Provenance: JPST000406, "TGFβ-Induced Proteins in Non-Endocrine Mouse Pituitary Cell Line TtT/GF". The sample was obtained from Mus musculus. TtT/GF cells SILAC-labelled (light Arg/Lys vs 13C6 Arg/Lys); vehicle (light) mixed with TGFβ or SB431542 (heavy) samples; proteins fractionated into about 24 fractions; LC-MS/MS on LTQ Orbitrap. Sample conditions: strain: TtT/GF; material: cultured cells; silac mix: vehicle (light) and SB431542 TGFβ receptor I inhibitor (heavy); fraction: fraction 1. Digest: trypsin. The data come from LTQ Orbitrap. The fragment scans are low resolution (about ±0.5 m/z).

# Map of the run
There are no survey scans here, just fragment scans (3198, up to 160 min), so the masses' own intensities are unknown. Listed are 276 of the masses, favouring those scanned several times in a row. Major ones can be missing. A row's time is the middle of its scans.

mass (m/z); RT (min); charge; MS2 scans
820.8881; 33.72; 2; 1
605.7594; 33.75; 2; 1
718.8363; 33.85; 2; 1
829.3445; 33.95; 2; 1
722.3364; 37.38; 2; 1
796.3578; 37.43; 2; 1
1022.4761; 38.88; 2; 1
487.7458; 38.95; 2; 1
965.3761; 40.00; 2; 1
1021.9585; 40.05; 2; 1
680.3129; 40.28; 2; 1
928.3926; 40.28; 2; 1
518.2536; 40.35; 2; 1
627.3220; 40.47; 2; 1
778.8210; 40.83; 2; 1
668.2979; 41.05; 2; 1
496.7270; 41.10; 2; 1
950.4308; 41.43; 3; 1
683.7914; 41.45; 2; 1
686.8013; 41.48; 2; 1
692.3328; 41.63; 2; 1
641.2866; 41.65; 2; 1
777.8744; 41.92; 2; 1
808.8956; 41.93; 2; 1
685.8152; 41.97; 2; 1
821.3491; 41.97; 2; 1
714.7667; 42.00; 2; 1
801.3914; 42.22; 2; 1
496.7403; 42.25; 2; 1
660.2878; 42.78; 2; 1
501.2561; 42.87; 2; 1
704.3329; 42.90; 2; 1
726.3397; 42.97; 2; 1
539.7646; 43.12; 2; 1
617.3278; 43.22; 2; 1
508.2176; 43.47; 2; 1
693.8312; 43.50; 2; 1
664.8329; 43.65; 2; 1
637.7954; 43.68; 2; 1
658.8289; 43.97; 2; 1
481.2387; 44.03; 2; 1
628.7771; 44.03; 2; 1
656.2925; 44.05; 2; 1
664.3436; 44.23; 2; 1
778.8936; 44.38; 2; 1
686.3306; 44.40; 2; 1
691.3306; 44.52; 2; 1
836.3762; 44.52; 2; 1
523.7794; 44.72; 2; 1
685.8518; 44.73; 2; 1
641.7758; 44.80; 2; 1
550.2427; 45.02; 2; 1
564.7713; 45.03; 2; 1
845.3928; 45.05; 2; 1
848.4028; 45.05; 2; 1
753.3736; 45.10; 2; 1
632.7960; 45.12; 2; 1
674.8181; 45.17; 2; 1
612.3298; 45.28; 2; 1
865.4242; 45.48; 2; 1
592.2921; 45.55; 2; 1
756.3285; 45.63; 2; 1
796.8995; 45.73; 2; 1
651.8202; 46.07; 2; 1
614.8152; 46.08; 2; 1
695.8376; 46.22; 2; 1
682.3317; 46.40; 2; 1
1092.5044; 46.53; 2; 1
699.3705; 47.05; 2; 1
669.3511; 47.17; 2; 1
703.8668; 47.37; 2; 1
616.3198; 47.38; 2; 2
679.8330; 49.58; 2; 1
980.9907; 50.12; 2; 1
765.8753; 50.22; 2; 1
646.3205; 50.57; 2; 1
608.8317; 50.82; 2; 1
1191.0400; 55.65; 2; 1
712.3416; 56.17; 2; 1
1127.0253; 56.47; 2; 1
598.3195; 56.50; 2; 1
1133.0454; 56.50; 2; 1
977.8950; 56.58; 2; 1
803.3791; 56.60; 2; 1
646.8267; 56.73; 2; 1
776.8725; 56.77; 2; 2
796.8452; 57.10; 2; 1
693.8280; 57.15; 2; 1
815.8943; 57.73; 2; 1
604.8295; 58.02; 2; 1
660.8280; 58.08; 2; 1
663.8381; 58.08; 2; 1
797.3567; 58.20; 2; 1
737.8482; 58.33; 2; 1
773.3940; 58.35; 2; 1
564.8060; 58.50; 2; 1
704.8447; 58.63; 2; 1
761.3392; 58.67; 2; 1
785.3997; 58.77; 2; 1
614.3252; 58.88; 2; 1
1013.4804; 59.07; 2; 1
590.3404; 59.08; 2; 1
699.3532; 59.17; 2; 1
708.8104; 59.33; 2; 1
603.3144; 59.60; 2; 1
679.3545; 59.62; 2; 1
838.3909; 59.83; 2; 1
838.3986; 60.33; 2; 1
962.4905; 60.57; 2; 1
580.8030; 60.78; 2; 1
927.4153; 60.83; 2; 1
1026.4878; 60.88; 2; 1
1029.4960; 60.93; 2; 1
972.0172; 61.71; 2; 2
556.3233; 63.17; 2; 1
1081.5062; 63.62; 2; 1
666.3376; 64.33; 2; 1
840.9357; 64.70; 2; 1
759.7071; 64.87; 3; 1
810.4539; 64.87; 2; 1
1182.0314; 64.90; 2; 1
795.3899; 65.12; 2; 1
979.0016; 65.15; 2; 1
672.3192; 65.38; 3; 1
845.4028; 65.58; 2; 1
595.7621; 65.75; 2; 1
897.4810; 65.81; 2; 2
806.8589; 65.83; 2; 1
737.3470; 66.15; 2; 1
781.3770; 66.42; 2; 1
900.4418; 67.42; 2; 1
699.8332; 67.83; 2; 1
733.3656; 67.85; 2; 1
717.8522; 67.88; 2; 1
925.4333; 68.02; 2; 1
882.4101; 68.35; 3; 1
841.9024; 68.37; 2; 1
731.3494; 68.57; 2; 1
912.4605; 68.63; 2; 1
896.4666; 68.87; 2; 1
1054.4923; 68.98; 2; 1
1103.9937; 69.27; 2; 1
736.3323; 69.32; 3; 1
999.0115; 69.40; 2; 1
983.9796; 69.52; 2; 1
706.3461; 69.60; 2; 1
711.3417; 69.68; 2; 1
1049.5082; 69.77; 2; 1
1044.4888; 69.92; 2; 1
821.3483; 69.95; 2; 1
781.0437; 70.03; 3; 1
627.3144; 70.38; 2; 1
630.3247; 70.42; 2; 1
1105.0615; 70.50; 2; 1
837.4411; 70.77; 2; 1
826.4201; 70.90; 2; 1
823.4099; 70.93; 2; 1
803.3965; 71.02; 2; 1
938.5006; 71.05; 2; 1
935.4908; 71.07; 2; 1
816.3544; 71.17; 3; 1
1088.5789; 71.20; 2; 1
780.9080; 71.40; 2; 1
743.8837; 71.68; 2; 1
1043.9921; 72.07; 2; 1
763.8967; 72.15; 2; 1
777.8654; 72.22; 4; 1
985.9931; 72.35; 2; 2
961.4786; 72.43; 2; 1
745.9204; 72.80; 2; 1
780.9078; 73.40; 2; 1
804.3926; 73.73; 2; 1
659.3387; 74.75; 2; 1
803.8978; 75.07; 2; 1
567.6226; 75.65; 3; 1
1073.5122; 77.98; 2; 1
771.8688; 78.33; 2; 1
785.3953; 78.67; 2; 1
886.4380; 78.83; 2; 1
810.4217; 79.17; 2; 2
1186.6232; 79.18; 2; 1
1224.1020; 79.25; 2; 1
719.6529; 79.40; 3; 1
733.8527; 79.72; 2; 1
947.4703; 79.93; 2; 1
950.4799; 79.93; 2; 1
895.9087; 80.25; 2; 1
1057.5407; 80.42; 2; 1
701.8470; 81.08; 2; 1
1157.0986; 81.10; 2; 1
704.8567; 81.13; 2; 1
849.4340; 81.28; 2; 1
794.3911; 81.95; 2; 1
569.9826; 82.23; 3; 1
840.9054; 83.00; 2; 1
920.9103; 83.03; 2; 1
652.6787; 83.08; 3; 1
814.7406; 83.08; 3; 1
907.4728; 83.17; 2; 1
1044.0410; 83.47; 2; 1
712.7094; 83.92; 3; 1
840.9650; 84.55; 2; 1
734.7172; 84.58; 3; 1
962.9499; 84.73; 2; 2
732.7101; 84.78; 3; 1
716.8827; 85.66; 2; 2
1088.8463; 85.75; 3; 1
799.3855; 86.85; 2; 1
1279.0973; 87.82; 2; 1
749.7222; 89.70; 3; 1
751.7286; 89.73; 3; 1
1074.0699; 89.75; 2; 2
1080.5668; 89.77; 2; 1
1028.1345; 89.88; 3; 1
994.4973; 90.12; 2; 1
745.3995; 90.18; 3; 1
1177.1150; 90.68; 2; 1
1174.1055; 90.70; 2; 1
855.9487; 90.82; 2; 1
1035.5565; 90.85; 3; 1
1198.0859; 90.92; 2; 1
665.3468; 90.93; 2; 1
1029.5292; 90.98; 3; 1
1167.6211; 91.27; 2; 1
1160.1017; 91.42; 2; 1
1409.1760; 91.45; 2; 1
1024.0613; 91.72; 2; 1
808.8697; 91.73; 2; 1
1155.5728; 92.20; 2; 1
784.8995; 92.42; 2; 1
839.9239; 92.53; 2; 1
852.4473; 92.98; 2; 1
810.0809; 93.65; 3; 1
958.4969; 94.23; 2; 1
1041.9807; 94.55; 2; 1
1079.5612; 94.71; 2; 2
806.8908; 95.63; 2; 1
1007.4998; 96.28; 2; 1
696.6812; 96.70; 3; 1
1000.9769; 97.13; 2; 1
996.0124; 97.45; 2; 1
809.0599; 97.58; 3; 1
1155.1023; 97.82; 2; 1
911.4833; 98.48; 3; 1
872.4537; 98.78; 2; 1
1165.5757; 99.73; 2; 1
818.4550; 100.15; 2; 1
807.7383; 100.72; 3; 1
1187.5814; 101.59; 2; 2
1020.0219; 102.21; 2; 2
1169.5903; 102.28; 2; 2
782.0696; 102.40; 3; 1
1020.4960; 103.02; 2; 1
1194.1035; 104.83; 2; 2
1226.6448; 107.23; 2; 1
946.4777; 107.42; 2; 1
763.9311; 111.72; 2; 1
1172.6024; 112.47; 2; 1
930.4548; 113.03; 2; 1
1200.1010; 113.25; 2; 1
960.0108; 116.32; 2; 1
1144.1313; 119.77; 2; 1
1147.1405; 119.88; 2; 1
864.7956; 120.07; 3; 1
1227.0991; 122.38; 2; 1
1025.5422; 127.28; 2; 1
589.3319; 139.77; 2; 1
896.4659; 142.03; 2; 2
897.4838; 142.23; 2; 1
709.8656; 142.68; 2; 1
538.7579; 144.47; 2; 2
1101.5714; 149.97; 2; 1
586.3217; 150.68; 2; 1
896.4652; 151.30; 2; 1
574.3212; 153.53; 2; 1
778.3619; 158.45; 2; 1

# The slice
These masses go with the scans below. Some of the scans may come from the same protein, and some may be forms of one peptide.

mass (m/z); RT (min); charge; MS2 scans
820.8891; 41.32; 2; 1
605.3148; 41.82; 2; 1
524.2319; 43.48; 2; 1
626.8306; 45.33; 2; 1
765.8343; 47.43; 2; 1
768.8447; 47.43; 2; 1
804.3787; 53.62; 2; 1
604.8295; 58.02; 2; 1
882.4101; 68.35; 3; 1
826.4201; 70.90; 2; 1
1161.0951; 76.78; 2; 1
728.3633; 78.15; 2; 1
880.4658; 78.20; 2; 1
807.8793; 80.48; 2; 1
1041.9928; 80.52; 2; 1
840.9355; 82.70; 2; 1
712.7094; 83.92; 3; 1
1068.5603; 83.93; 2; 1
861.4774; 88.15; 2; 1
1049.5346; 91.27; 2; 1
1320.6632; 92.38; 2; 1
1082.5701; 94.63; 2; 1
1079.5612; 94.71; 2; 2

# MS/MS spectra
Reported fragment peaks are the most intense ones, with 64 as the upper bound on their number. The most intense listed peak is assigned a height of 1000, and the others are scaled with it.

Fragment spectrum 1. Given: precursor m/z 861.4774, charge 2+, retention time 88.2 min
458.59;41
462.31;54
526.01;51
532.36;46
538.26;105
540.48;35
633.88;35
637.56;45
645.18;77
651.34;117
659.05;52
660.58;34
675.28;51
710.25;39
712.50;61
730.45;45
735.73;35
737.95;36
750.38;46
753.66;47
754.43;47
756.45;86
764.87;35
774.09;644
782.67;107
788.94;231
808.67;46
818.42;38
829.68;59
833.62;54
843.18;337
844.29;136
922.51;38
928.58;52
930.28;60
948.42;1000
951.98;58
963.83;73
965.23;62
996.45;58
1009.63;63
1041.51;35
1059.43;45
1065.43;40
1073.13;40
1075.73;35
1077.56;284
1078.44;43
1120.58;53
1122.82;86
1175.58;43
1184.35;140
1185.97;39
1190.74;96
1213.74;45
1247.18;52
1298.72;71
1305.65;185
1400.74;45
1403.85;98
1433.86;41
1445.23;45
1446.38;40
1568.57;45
Putative IDs:
#1 AVFVDLEPTVIDEIR(+6)	confident, 99%
From: Tubulin alpha-4A chain (Tuba4a, P68368)
Matched peaks:
y_4 538.26
y_5 651.34
y_6 750.38
y_8 948.42
y_9 1077.56
y_10 1190.74
y_11 1305.65
b_5 532.36
b_6 645.18
b_7 774.09
b_11 1184.35
b_7-18 756.45
y_9 iso1 1078.44

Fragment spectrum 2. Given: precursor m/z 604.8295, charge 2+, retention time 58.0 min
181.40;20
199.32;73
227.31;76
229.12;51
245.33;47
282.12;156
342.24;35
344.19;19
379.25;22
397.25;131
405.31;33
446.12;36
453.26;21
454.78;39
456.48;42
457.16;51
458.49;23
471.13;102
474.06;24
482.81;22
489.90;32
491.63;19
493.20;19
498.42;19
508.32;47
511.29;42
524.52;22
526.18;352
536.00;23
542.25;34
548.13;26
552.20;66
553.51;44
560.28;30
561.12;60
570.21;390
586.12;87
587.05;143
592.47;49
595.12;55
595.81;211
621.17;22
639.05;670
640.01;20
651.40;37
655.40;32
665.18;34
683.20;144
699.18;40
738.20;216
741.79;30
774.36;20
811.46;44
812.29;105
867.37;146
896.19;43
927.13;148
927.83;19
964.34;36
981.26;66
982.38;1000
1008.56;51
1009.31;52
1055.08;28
Putative IDs:
#1 LIDEVIEDTR(+6)	confident, 99%
From: Myoferlin (Myof, Q69ZN7)
Matched peaks:
y_2 282.12
y_3 397.25
y_4 526.18
y_5 639.05
y_6 738.20
y_7 867.37
y_8 982.38
b_3 342.24
b_4 471.13
b_5 570.21
b_6 683.20
b_7 812.29
b_8 927.13
y_5-18 621.17
y_8-18 964.34
b_4-18 453.26
b_5-18 552.20
b_6-18 665.18
a_5 542.25
p-18(2+) 595.81
y_5 iso1 640.01

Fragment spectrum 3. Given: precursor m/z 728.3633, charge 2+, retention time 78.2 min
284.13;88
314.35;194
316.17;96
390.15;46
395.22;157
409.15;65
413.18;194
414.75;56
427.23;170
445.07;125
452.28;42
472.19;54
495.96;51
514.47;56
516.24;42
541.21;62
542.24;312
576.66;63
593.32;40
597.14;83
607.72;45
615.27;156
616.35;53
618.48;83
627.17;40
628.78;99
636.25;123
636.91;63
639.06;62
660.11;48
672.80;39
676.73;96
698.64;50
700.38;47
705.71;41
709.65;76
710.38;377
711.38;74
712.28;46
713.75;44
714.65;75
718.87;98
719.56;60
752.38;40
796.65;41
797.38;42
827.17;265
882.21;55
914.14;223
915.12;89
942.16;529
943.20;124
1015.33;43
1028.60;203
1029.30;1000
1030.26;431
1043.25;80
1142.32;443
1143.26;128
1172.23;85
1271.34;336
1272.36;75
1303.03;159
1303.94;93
Putative IDs:
#1 LAEISDVWEEMK(+6)	confident, 99%
From: Spectrin beta chain, non-erythrocytic 1 (Sptbn1, Q62261)
Matched peaks:
y_2 284.13
y_3 413.18
y_4 542.24
y_6 827.17
y_7 942.16
y_8 1029.30
y_9 1142.32
y_10 1271.34
y_10(2+) 636.25
b_4 427.23
b_8 914.14
b_9 1043.25
b_10 1172.23
b_4-18 409.15
a_9 1015.33
b_8 iso1 915.12
y_7 iso1 943.20
y_8 iso1 1030.26
y_9 iso1 1143.26
y_10 iso1 1272.36

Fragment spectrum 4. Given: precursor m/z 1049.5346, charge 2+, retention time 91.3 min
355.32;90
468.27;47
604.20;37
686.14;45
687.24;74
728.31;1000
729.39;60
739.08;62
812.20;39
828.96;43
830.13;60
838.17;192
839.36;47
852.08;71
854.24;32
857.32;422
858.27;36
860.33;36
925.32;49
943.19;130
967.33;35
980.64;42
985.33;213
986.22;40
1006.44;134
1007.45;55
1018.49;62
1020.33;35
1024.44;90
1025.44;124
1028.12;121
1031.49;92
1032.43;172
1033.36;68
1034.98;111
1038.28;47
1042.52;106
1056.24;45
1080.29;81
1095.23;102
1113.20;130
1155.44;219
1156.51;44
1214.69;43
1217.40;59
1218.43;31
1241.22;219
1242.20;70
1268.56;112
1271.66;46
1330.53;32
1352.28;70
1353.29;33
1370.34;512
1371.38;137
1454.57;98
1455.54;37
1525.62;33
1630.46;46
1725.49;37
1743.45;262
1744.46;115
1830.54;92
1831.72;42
Putative IDs:
#1 DASVAEAWLLGQEPYLSSR(+6)	confident, 99%
From: Spectrin beta chain, non-erythrocytic 1 (Sptbn1, Q62261)
Matched peaks:
y_4 468.27
y_6 728.31
y_7 857.32
y_8 985.33
y_9 1042.52
y_10 1155.44
y_11 1268.56
y_12 1454.57
y_13 1525.62
b_8 830.13
b_9 943.19
b_10 1056.24
b_11 1113.20
b_12 1241.22
b_13 1370.34
b_15 1630.46
b_16 1743.45
b_17 1830.54
y_8-18 967.33
y_9-18 1024.44
y_9-17 1025.44
b_8-18 812.20
b_9-18 925.32
b_10-18 1038.28
b_11-18 1095.23
y_6 iso1 729.39
y_7 iso1 858.27
y_8 iso1 986.22
y_10 iso1 1156.51
b_12 iso1 1242.20
b_13 iso1 1371.38
y_12 iso1 1455.54
b_16 iso1 1744.46
b_17 iso1 1831.72

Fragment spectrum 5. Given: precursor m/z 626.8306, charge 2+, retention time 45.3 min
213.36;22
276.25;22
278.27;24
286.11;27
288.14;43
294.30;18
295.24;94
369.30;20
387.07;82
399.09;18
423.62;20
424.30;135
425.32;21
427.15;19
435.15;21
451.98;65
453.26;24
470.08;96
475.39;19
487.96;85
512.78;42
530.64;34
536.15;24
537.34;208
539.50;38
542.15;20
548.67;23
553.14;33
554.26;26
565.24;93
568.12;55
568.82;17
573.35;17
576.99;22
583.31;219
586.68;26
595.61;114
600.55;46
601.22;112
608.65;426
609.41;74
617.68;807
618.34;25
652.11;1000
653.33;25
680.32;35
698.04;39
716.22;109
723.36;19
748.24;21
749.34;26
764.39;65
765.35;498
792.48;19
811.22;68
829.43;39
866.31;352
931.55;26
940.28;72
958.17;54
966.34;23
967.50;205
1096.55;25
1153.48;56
Putative IDs:
#1 VGETTIDLENR(+6)	confident, 99%
From: Myoferlin (Myof, Q69ZN7)
Matched peaks:
y_2 295.24
y_3 424.30
y_4 537.34
y_5 652.11
y_6 765.35
y_7 866.31
y_8 967.50
y_9 1096.55
y_9(2+) 548.67
y_10 1153.48
b_3 286.11
b_4 387.07
b_5 487.96
b_6 601.22
b_7 716.22
b_8 829.43
y_6-17 748.24
b_5-18 470.08
b_6-18 583.31
b_8-18 811.22
b_9-18 940.28
p-18(2+) 617.68
y_3 iso1 425.32

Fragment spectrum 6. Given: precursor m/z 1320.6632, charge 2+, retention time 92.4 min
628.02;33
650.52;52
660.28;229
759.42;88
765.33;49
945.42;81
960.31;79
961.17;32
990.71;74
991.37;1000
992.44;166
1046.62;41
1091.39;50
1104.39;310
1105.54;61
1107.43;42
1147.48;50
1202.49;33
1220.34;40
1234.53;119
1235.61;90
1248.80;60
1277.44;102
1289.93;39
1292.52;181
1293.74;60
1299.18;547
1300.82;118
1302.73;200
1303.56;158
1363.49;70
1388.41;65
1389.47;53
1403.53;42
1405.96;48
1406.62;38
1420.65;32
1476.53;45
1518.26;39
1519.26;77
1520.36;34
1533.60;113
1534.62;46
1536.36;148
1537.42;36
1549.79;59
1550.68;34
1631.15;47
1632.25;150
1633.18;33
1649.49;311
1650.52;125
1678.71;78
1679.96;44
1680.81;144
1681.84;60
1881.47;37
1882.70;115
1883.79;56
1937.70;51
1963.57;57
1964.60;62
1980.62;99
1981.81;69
Putative IDs:
#1 QLFALSC(cam)AAEEQGMLPEDLSGVIR(+6)	fairly confident, 90%
From: Guanine nucleotide-binding protein G(i) subunit alpha-2 (Gnai2, P08752)
Matched peaks:
y_7 765.33
y_9 991.37
y_10 1104.39
y_12 1292.52
y_13 1420.65
y_14 1549.79
y_15 1678.71
y_18 1980.62
b_6 660.28
b_10 1091.39
b_11 1220.34
b_14 1536.36
b_15 1649.49
y_13-17 1403.53
b_9-17 945.42
b_11-18 1202.49
b_13-17 1388.41
y_9 iso1 992.44
y_10 iso1 1105.54
b_13-17 iso1 1389.47
b_14 iso1 1537.42
y_14 iso1 1550.68
b_15 iso1 1650.52
y_18 iso1 1981.81

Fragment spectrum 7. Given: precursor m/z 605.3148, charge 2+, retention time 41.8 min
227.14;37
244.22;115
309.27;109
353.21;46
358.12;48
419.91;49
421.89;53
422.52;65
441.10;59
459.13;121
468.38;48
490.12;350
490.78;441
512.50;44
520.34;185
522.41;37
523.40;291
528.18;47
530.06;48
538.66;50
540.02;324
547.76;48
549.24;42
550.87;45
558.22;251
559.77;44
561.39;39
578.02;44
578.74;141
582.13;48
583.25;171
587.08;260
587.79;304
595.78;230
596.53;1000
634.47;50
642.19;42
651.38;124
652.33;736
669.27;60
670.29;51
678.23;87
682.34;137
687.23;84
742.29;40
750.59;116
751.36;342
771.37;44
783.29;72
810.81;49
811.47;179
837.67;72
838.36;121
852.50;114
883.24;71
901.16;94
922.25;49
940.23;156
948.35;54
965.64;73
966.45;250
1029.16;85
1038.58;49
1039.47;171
Putative IDs:
#1 DQNTVETLQR(+6)	confident, 99%
From: Spectrin beta chain, non-erythrocytic 1 (Sptbn1, Q62261)
Matched peaks:
y_2 309.27
y_4 523.40
y_5 652.33
y_6 751.36
y_7 852.50
y_8 966.45
y_9(2+) 547.76
b_2 244.22
b_3 358.12
b_4 459.13
b_5 558.22
b_6 687.23
b_2-17 227.14
b_4-18 441.10
b_6-18 669.27
b_7-17 771.37
p-18(2+) 596.53

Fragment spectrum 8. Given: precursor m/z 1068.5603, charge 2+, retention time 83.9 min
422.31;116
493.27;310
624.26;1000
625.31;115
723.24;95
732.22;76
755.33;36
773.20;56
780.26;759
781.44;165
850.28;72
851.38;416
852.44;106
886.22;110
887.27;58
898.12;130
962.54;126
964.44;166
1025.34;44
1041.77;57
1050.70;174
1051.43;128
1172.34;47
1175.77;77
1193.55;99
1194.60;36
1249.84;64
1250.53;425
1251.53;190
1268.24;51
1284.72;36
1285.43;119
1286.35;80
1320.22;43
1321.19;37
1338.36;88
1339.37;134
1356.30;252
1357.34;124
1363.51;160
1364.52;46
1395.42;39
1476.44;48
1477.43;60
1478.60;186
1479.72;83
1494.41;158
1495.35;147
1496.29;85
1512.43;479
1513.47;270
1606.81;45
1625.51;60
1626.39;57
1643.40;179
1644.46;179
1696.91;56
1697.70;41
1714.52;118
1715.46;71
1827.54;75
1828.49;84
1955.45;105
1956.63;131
Putative IDs:
#1 VIESTQDLGNDLAGVMALQR(+6)	confident, 99%
From: Spectrin beta chain, non-erythrocytic 1 (Sptbn1, Q62261)
Matched peaks:
y_3 422.31
y_4 493.27
y_5 624.26
y_6 723.24
y_7 780.26
y_8 851.38
y_9 964.44
y_11 1193.55
y_12 1250.53
y_13 1363.51
y_14 1478.60
y_15 1606.81
y_17(2+) 898.12
y_18(2+) 962.54
b_7 773.20
b_8 886.22
b_11 1172.34
b_12 1285.43
b_13 1356.30
b_15 1512.43
b_16 1643.40
b_17 1714.52
b_18 1827.54
b_7-18 755.33
b_12-17 1268.24
b_13-18 1338.36
b_13-17 1339.37
b_14-18 1395.42
b_15-18 1494.41
b_16-18 1625.51
y_5 iso1 625.31
y_7 iso1 781.44
y_8 iso1 852.44
b_8 iso1 887.27
y_11 iso1 1194.60
y_12 iso1 1251.53
b_12 iso1 1286.35
b_13 iso1 1357.34
y_13 iso1 1364.52
y_14 iso1 1479.72
b_15-18 iso1 1495.35
b_15 iso1 1513.47
b_16-18 iso1 1626.39
b_16 iso1 1644.46
b_17 iso1 1715.46
b_18 iso1 1828.49

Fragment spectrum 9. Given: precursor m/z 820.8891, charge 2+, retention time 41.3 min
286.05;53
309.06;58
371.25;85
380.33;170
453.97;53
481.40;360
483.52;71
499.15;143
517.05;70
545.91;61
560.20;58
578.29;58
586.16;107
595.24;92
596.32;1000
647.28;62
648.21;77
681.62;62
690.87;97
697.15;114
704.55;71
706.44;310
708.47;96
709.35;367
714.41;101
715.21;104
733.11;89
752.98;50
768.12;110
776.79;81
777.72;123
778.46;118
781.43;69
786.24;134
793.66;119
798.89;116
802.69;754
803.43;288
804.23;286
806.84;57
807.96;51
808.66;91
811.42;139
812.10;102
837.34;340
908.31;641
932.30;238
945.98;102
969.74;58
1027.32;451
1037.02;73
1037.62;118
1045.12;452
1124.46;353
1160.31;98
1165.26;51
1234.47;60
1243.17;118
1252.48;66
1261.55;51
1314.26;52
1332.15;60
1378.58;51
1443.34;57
Putative IDs:
#1 EMQQSEAQIDTAQR(+6)	confident, 99%
From: Probable ATP-dependent RNA helicase DDX27 (Ddx27, Q921N6)
Matched peaks:
y_2 309.06
y_3 380.33
y_4 481.40
y_5 596.32
y_6 709.35
y_7 837.34
y_8 908.31
y_9 1037.62
y_10 1124.46
y_11 1252.48
y_12(2+) 690.87
b_4 517.05
b_6 733.11
b_8 932.30
b_9 1045.12
b_10 1160.31
b_11 1261.55
y_5-18 578.29
y_11-18 1234.47
b_3-18 371.25
b_4-18 499.15
b_5-18 586.16
b_6-18 715.21
b_7-18 786.24
b_9-18 1027.32
p-18(2+) 812.10

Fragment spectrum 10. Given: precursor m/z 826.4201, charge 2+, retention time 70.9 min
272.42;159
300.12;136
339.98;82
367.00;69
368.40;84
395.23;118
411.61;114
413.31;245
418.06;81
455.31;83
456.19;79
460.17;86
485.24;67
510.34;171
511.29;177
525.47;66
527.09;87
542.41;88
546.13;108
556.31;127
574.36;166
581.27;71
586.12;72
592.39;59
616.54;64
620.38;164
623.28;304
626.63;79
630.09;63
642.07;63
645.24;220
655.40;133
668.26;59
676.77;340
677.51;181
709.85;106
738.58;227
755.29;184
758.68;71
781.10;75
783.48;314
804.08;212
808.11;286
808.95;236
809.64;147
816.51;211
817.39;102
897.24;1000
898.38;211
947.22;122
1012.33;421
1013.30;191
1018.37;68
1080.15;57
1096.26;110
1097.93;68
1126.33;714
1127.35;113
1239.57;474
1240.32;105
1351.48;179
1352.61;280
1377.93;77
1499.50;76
Putative IDs:
#1 WLLLNDPEDTSSGAK(+6)	confident, 99%
From: Myoferlin (Myof, Q69ZN7)
Matched peaks:
y_5 455.31
y_6 556.31
y_9 897.24
y_10 1012.33
y_11 1126.33
y_12 1239.57
y_12(2+) 620.38
y_13 1352.61
y_13(2+) 676.77
b_2 300.12
b_3 413.31
b_6 755.29
b_9 1096.26
b_14 1499.50
b_3-18 395.23
b_5-17 623.28
y_9 iso1 898.38
y_10 iso1 1013.30
y_11 iso1 1127.35

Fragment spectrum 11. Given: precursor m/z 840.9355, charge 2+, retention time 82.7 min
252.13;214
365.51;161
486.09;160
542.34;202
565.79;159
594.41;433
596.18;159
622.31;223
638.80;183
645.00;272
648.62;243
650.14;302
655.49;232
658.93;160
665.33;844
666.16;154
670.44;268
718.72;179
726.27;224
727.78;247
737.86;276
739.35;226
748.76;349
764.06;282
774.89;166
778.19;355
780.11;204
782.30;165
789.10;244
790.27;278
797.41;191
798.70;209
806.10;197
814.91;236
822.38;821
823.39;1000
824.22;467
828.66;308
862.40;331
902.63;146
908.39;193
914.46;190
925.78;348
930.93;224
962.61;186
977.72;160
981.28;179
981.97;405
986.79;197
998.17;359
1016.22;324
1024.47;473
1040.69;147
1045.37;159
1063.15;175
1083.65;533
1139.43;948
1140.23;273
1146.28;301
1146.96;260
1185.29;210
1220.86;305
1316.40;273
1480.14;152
Putative IDs:
#1 LLDTVDDMLANDIAR(+6)	confident, 99%
From: EH domain-containing protein 1 (Ehd1, Q9WVK4)
Matched peaks:
y_2 252.13
y_5 594.41
y_6 665.33
y_7 778.19
y_9 1024.47
y_10 1139.43
y_12(2+) 670.44
y_13(2+) 727.78
b_5 542.34
b_9 1016.22
b_12 1316.40
y_6 iso1 666.16

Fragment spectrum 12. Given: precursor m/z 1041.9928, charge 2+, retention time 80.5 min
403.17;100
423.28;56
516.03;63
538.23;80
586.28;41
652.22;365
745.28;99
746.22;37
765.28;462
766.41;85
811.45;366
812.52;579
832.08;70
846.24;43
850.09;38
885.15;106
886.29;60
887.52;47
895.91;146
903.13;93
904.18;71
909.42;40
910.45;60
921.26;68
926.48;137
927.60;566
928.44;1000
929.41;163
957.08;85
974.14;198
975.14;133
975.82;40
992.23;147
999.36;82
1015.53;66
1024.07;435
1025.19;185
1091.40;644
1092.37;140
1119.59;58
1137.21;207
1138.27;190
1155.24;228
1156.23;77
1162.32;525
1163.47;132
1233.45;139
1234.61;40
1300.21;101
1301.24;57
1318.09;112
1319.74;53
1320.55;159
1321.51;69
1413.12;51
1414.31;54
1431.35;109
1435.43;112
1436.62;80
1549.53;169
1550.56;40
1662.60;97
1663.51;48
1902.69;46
Putative IDs:
#1 EYQLNDSAAYYLNDLER(+6)	confident, 99%
From: Guanine nucleotide-binding protein G(i) subunit alpha-2 (Gnai2, P08752)
Matched peaks:
y_3 423.28
y_4 538.23
y_5 652.22
y_6 765.28
y_7 928.44
y_8 1091.40
y_9 1162.32
y_10 1233.45
y_11 1320.55
y_12 1435.43
y_13 1549.53
y_14 1662.60
y_15(2+) 895.91
b_7 850.09
b_8 921.26
b_9 992.23
b_10 1155.24
b_12 1431.35
b_16 1902.69
y_7-18 910.45
b_4-18 516.03
b_6-18 745.28
y_6 iso1 766.41
y_7 iso1 929.41
y_8 iso1 1092.37
b_10 iso1 1156.23
y_9 iso1 1163.47
y_10 iso1 1234.61
y_11 iso1 1321.51
y_12 iso1 1436.62
y_13 iso1 1550.56
y_14 iso1 1663.51

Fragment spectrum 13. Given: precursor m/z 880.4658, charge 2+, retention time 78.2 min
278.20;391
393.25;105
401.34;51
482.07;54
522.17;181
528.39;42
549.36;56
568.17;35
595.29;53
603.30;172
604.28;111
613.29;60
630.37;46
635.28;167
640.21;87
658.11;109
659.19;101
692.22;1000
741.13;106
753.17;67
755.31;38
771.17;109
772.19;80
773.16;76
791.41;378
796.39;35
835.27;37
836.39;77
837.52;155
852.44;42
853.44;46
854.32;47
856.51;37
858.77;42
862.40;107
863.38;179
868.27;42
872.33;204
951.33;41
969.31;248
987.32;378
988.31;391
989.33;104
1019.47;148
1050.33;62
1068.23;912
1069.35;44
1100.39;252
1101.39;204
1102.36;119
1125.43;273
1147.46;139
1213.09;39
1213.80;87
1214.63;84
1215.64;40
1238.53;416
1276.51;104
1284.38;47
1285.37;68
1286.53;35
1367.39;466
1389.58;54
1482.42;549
Putative IDs: unknown

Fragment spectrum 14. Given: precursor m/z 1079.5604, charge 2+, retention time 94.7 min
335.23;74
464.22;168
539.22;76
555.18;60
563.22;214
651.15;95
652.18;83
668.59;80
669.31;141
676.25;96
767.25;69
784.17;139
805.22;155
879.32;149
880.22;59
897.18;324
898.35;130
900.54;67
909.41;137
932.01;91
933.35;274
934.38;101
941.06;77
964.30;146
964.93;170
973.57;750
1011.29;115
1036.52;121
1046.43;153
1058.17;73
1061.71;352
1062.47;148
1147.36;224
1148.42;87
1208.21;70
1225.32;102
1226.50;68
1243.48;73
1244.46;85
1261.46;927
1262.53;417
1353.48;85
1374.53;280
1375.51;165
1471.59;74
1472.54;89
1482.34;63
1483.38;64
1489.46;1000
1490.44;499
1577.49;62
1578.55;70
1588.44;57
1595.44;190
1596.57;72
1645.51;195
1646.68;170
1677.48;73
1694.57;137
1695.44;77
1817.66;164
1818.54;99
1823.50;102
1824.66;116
Putative IDs:
#1 VIQGDGVDINTLQEIVEGMK	confident, 99%
From: Nicotinamide phosphoribosyltransferase (Nampt, Q99KQ4)
Matched peaks:
y_3 335.23
y_4 464.22
y_5 563.22
y_6 676.25
y_7 805.22
y_8 933.35
y_9 1046.43
y_10 1147.36
y_11 1261.46
y_12 1374.53
y_13 1489.46
y_14 1588.44
y_15 1645.51
y_17 1817.66
y_17(2+) 909.41
y_18(2+) 973.57
b_7 669.31
b_8 784.17
b_9 897.18
b_10 1011.29
b_12 1225.32
b_13 1353.48
b_14 1482.34
b_15 1595.44
b_16 1694.57
y_11-18 1243.48
y_11-17 1244.46
y_13-18 1471.59
y_13-17 1472.54
y_18-18(2+) 964.30
b_7-18 651.15
b_8-17 767.25
b_9-18 879.32
b_15-18 1577.49
b_15-17 1578.55
b_16-17 1677.48
b_9 iso1 898.35
y_8 iso1 934.38
y_10 iso1 1148.42
b_12 iso1 1226.50
y_11 iso1 1262.53
y_12 iso1 1375.51
b_14 iso1 1483.38
y_13 iso1 1490.44
b_15 iso1 1596.57
y_15 iso1 1646.68
b_16 iso1 1695.44
y_17 iso1 1818.54

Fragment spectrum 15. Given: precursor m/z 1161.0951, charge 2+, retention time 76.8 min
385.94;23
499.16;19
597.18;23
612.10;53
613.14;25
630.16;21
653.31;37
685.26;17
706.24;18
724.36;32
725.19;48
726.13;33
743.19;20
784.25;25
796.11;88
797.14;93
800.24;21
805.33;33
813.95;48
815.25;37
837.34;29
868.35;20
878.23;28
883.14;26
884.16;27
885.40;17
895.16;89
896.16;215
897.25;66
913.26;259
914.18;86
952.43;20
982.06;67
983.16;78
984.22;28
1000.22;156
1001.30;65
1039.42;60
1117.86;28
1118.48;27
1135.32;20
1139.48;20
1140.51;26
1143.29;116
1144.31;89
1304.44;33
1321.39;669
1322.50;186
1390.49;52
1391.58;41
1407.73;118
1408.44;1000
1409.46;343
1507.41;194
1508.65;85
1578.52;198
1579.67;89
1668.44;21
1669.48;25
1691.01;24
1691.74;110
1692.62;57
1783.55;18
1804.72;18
Putative IDs:
#1 ENC(cam)LILAVSPANSDLANSDALK(+6)	confident, 99%
From: Dynamin-1 (Dnm1, P39053)
Matched peaks:
y_6 653.31
y_9 952.43
y_13 1321.39
y_14 1408.44
y_15 1507.41
y_16 1578.52
y_17 1691.74
y_18 1804.72
b_5 630.16
b_6 743.19
b_8 913.26
b_9 1000.22
b_16 1668.44
y_7-18 706.24
y_11-18 1135.32
y_13-17 1304.44
y_14-18 1390.49
b_3-18 385.94
b_5-18 612.10
b_6-18 725.19
b_7-18 796.11
b_7-17 797.14
b_8-18 895.16
b_8-17 896.16
b_9-17 983.16
b_8-17 iso1 897.25
b_8 iso1 914.18
b_9-17 iso1 984.22
b_9 iso1 1001.30
y_13 iso1 1322.50
y_14-18 iso1 1391.58
y_14 iso1 1409.46
y_16 iso1 1579.67
b_16 iso1 1669.48
y_17 iso1 1692.62

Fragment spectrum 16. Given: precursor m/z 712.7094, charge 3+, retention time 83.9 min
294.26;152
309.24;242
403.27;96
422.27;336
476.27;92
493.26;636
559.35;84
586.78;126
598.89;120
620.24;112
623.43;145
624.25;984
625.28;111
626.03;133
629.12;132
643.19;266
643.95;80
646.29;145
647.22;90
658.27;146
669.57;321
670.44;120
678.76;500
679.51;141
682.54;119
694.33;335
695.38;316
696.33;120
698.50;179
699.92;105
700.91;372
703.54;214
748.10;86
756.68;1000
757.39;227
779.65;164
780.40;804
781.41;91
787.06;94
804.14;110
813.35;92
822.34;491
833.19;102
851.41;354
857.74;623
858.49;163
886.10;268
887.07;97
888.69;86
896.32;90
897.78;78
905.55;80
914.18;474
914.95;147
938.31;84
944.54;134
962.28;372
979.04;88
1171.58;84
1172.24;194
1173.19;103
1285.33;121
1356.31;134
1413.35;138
The same neutral mass as scan 8, at another charge and at about the same time. The peaks in common include that scan's y_3, y_4, y_5, y_7, y_8, y_17(2+) and y_18(2+).
Putative IDs:
#1 VIESTQDLGNDLAGVMALQR(+6)	confident, 99%
From: Spectrin beta chain, non-erythrocytic 1 (Sptbn1, Q62261)
Matched peaks:
y_2 309.24
y_3 422.27
y_4 493.26
y_5 624.25
y_7 780.40
y_8 851.41
y_12(2+) 626.03
y_13(2+) 682.54
y_15(2+) 804.14
y_17(2+) 897.78
y_18(2+) 962.28
b_6 658.27
b_11(2+) 586.78
b_12(2+) 643.19
b_13(2+) 678.76
b_15(2+) 756.68
b_16(2+) 822.34
b_17(2+) 857.74
b_18(2+) 914.18
y_4-17 476.27
b_14-18(2+) 698.50
b_16-18(2+) 813.35
b_18-18(2+) 905.55
y_5 iso1 625.28
y_7 iso1 781.41

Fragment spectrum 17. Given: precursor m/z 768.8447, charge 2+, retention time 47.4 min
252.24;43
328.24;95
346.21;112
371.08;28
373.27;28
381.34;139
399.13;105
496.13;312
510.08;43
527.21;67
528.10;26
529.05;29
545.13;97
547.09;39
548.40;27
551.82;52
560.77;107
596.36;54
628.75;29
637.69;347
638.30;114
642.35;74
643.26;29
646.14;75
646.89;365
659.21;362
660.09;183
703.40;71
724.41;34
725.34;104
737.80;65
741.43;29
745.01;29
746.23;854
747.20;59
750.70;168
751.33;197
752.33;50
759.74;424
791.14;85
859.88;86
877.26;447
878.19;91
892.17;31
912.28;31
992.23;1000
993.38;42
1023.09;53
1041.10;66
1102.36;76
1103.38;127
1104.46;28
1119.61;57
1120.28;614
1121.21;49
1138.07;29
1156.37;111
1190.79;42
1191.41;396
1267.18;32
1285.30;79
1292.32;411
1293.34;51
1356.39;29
Putative IDs:
#1 MLTAQDMSYDEAR(+6)	confident, 99%
From: Spectrin beta chain, non-erythrocytic 1 (Sptbn1, Q62261)
Matched peaks:
y_4 496.13
y_5 659.21
y_6 746.23
y_7 877.26
y_8 992.23
y_9 1120.28
y_9(2+) 560.77
y_10 1191.41
y_10(2+) 596.36
y_11 1292.32
y_11(2+) 646.89
y_12(2+) 703.40
b_3 346.21
b_5 545.13
b_7 791.14
b_10 1156.37
b_11 1285.30
b_12 1356.39
y_9-18 1102.36
y_9-17 1103.38
y_11-18(2+) 637.69
b_4-18 399.13
b_5-18 527.21
p-18(2+) 759.74
y_6 iso1 747.20
y_8 iso1 993.38
y_9-17 iso1 1104.46
y_9 iso1 1121.21
y_11 iso1 1293.34

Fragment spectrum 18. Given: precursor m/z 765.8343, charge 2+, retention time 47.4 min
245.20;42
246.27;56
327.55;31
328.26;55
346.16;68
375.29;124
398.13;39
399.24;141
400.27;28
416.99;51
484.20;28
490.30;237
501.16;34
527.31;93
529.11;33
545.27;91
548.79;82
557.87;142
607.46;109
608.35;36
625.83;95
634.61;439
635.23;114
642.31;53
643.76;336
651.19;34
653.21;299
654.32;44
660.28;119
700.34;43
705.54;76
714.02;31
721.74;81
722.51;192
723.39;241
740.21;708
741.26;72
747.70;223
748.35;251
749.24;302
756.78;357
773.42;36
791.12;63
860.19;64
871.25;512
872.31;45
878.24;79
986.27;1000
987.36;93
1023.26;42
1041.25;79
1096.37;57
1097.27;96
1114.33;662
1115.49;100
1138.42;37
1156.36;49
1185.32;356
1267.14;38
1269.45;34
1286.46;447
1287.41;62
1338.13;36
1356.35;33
Relative to scan 17, this peptide measures about 6.02 Da lighter. The peaks in common include that scan's b_3, b_5, b_7, b_10 and b_12. Moved by the same mass: scan 17's y_4 to 490.30, y_5 to 653.21, y_6 to 740.21, y_7 to 871.25, y_8 to 986.27.
Putative IDs:
#1 MLTAQDMSYDEAR	confident, 99%
From: Spectrin beta chain, non-erythrocytic 1 (Sptbn1, Q62261)
Matched peaks:
y_3 375.29
y_4 490.30
y_5 653.21
y_6 740.21
y_7 871.25
y_8 986.27
y_9 1114.33
y_9(2+) 557.87
y_10 1185.32
y_11 1286.46
y_11(2+) 643.76
y_12(2+) 700.34
b_3 346.16
b_4 416.99
b_5 545.27
b_6 660.28
b_7 791.12
b_8 878.24
b_9 1041.25
b_10 1156.36
b_12 1356.35
y_5-18 635.23
y_9-18 1096.37
y_9-17 1097.27
y_9-18(2+) 548.79
y_11-17 1269.45
b_4-18 399.24
b_5-18 527.31
b_6-18 642.31
b_8-18 860.19
b_9-18 1023.26
b_10-18 1138.42
p-18(2+) 756.78
b_4-18 iso1 400.27
y_5 iso1 654.32
y_6 iso1 741.26
y_7 iso1 872.31
y_8 iso1 987.36
y_9 iso1 1115.49
y_11 iso1 1287.41

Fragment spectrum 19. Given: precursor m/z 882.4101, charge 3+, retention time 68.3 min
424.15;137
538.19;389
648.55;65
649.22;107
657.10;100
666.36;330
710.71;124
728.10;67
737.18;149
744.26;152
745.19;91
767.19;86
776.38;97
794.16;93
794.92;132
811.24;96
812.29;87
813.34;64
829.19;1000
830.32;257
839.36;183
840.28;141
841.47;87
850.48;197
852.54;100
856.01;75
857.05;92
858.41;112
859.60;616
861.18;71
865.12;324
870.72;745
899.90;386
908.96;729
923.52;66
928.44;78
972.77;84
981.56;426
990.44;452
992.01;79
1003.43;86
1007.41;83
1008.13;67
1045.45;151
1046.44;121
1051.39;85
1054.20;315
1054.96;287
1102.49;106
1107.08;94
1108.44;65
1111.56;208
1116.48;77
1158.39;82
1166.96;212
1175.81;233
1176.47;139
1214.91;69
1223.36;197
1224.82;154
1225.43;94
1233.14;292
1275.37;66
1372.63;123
Putative IDs:
#1 SLLTEADAGHTEFTDEVYQNENR(+6)	confident, 99%
From: Myoferlin (Myof, Q69ZN7)
Matched peaks:
y_3 424.15
y_4 538.19
y_5 666.36
y_6 829.19
y_7 928.44
y_11(2+) 710.71
y_18(2+) 1051.39
y_19(2+) 1116.48
y_21(2+) 1223.36
b_9 858.41
b_12 1225.43
b_13 1372.63
b_14(2+) 737.18
b_15(2+) 794.92
b_16(2+) 859.60
b_17(2+) 908.96
b_18(2+) 990.44
b_19(2+) 1054.20
b_20(2+) 1111.56
b_21(2+) 1176.47
b_22(2+) 1233.14
y_5-17 649.22
y_6-18 811.24
y_19-18(2+) 1107.08
b_16-18(2+) 850.48
b_17-18(2+) 899.90
b_18-18(2+) 981.56
b_19-18(2+) 1045.45
b_20-18(2+) 1102.49
y_20(2+) or b_21-18(2+) 1166.96
y_6 iso1 830.32

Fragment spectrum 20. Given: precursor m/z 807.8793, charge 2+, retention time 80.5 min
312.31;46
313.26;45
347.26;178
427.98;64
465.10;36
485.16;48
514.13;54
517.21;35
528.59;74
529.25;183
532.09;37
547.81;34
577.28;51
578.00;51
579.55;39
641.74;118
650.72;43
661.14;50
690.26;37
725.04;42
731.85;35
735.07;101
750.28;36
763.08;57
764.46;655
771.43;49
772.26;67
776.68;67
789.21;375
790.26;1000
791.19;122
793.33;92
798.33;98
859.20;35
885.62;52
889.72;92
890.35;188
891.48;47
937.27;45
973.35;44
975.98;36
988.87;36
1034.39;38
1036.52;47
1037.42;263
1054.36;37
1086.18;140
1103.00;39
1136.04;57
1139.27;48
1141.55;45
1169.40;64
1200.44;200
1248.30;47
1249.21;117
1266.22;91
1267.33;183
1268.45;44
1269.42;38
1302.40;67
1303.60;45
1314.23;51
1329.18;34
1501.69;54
Putative IDs:
#1 IGDEYFTFITDC(cam)K(+6)	confident, 99%
From: T-complex protein 1 subunit gamma (Cct3, P80318)
Matched peaks:
y_3 427.98
y_4 529.25
y_6 789.21
y_7 890.35
y_8 1037.42
y_9 1200.44
y_12 1501.69
b_5 578.00
b_6 725.04
b_8 973.35
b_9 1086.18
b_11 1302.40
y_6-17 772.26
b_10-18 1169.40
y_7 iso1 891.48

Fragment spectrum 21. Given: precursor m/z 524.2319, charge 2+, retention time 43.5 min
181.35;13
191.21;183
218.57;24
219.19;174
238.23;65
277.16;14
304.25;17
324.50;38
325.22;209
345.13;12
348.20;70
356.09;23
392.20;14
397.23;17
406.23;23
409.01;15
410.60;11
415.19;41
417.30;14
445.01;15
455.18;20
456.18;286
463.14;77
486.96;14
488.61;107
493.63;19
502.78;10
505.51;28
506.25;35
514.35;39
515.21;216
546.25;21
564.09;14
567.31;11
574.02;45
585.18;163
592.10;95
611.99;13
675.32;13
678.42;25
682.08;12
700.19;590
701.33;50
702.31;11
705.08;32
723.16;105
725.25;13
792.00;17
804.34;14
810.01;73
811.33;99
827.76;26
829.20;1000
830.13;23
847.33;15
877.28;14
Putative IDs:
#1 AFEDEMSGR(+6)	confident, 99%
From: Spectrin beta chain, non-erythrocytic 1 (Sptbn1, Q62261)
Matched peaks:
y_2 238.23
y_3 325.22
y_4 456.18
y_5 585.18
y_6 700.19
y_7 829.20
y_7(2+) 415.19
y_8(2+) 488.61
b_2 219.19
b_3 348.20
b_4 463.14
b_5 592.10
b_6 723.16
y_7-18 811.33
b_5-18 574.02
b_6-18 705.08
a_2 191.21
p-18(2+) 515.21
y_6 iso1 701.33
y_7 iso1 830.13

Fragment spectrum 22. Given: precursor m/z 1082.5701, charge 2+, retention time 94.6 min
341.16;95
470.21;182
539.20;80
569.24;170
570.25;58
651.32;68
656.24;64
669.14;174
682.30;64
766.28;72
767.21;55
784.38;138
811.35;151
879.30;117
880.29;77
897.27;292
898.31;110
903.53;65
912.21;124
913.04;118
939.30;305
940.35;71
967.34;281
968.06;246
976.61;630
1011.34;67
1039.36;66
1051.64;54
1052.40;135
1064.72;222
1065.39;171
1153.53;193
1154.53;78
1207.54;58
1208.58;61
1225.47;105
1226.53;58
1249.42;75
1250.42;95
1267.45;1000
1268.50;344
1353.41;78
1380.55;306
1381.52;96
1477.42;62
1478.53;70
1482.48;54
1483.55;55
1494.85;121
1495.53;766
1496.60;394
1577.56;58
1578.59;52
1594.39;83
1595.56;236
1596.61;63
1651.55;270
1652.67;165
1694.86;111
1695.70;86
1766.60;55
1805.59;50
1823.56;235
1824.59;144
Compared with scan 14, the neutral mass is about 6.02 Da heavier. Recurring here: scan 14's b_8, b_9, b_10, b_12, b_13, b_14, b_15 and b_16. Shifted by that mass: scan 14's y_4 to 470.21, y_5 to 569.24, y_6 to 682.30, y_7 to 811.35, y_8 to 939.30.
Putative IDs:
#1 VIQGDGVDINTLQEIVEGMK(+6)	confident, 99%
From: Nicotinamide phosphoribosyltransferase (Nampt, Q99KQ4)
Matched peaks:
y_4 470.21
y_5 569.24
y_6 682.30
y_7 811.35
y_8 939.30
y_9 1052.40
y_10 1153.53
y_11 1267.45
y_12 1380.55
y_13 1495.53
y_14 1594.39
y_15 1651.55
y_16 1766.60
y_17(2+) 912.21
y_18(2+) 976.61
b_7 669.14
b_8 784.38
b_9 897.27
b_10 1011.34
b_12 1225.47
b_13 1353.41
b_14 1482.48
b_15 1595.56
b_16 1694.86
y_11-18 1249.42
y_11-17 1250.42
y_13-18 1477.42
y_13-17 1478.53
y_18-18(2+) 967.34
b_7-18 651.32
b_8-18 766.28
b_9-18 879.30
b_12-18 1207.54
b_12-17 1208.58
y_3 or b_3 341.16
y_17 or b_17 1823.56
b_9 iso1 898.31
y_8 iso1 940.35
y_10 iso1 1154.53
b_12 iso1 1226.53
y_11 iso1 1268.50
y_12 iso1 1381.52
b_14 iso1 1483.55
y_13 iso1 1496.60
b_15 iso1 1596.61
y_15 iso1 1652.67
b_16 iso1 1695.70

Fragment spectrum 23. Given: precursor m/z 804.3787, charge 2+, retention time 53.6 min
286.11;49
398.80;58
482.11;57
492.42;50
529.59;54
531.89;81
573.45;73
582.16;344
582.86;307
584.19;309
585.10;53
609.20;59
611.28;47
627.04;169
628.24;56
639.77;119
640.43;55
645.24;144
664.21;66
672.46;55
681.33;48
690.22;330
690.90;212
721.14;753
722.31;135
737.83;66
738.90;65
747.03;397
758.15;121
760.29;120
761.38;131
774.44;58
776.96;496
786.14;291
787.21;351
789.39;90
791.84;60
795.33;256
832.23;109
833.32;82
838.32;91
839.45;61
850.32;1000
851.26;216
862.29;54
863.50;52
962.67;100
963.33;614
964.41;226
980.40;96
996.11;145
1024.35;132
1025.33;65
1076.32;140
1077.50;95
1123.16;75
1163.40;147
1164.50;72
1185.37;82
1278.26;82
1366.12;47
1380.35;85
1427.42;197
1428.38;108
Putative IDs:
#1 DITDSLIEHC(cam)QDR(+6)	confident, 99%
From: Cytochrome P450 1A1 (Cyp1a1, P00184)
Matched peaks:
y_4 584.19
y_5 721.14
y_6 850.32
y_7 963.33
y_7(2+) 482.11
y_8 1076.32
y_9 1163.40
y_9(2+) 582.16
y_10 1278.26
y_10(2+) 639.77
y_11(2+) 690.22
y_12(2+) 747.03
b_5 531.89
b_6 645.24
b_7 758.15
b_9 1024.35
b_12 1427.42
y_6-18 832.23
y_8-18(2+) 529.59
y_11-18(2+) 681.33
y_12-18(2+) 737.83
b_6-18 627.04
p-18(2+) 795.33
y_4 iso1 585.10
y_5 iso1 722.31
y_6 iso1 851.26
y_7 iso1 964.41
b_9 iso1 1025.33
y_8 iso1 1077.50
y_9 iso1 1164.50
b_12 iso1 1428.38

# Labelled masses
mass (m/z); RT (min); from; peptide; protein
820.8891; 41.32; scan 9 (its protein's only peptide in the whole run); EMQQSEAQIDTAQR(+6); Ddx27 (rests on one peptide)
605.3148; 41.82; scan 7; DQNTVETLQR(+6); Sptbn1
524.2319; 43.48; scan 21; AFEDEMSGR(+6); Sptbn1
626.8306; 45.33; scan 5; VGETTIDLENR(+6); Myof
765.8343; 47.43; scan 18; MLTAQDMSYDEAR; Sptbn1
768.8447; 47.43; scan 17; MLTAQDMSYDEAR(+6); Sptbn1
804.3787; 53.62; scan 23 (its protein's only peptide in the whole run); DITDSLIEHC(cam)QDR(+6); Cyp1a1 (rests on one peptide)
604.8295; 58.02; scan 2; LIDEVIEDTR(+6); Myof
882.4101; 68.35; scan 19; SLLTEADAGHTEFTDEVYQNENR(+6); Myof
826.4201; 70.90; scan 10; WLLLNDPEDTSSGAK(+6); Myof
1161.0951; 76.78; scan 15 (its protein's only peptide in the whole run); ENC(cam)LILAVSPANSDLANSDALK(+6); Dnm1 (rests on one peptide)
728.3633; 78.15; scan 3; LAEISDVWEEMK(+6); Sptbn1
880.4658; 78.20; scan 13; no label; -
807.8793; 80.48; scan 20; IGDEYFTFITDC(cam)K(+6); Cct3
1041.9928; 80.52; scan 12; EYQLNDSAAYYLNDLER(+6); Gnai2
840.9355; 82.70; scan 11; LLDTVDDMLANDIAR(+6); Ehd1
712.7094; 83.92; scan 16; VIESTQDLGNDLAGVMALQR(+6); Sptbn1
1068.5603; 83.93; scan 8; VIESTQDLGNDLAGVMALQR(+6); Sptbn1
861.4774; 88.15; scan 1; AVFVDLEPTVIDEIR(+6); Tuba4a
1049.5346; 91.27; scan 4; DASVAEAWLLGQEPYLSSR(+6); Sptbn1
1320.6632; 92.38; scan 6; QLFALSC(cam)AAEEQGMLPEDLSGVIR(+6); Gnai2
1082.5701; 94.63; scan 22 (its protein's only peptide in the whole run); VIQGDGVDINTLQEIVEGMK(+6); Nampt (rests on one peptide)
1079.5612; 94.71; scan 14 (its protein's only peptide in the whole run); VIQGDGVDINTLQEIVEGMK; Nampt (rests on one peptide)

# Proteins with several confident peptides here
- Scans 2, 5, 10 and 19: 4 peptides of Myoferlin (Myof, Q69ZN7). These scans cover residues 299-313, 681-690, 905-927 and 1621-1631 of its 2048 residues.
- Scans 3, 4, 7, 8, 16, 17, 18 and 21: 6 peptides of Spectrin beta chain, non-erythrocytic 1 (Sptbn1, Q62261). These scans cover residues 682-690, 977-996, 1037-1048, 1295-1307, 1835-1844 and 2025-2043 of its 2363 residues.
- Scans 6 and 12: 2 peptides of Guanine nucleotide-binding protein G(i) subunit alpha-2 (Gnai2, P08752). These scans cover residues 106-129 and 146-162 of its 355 residues.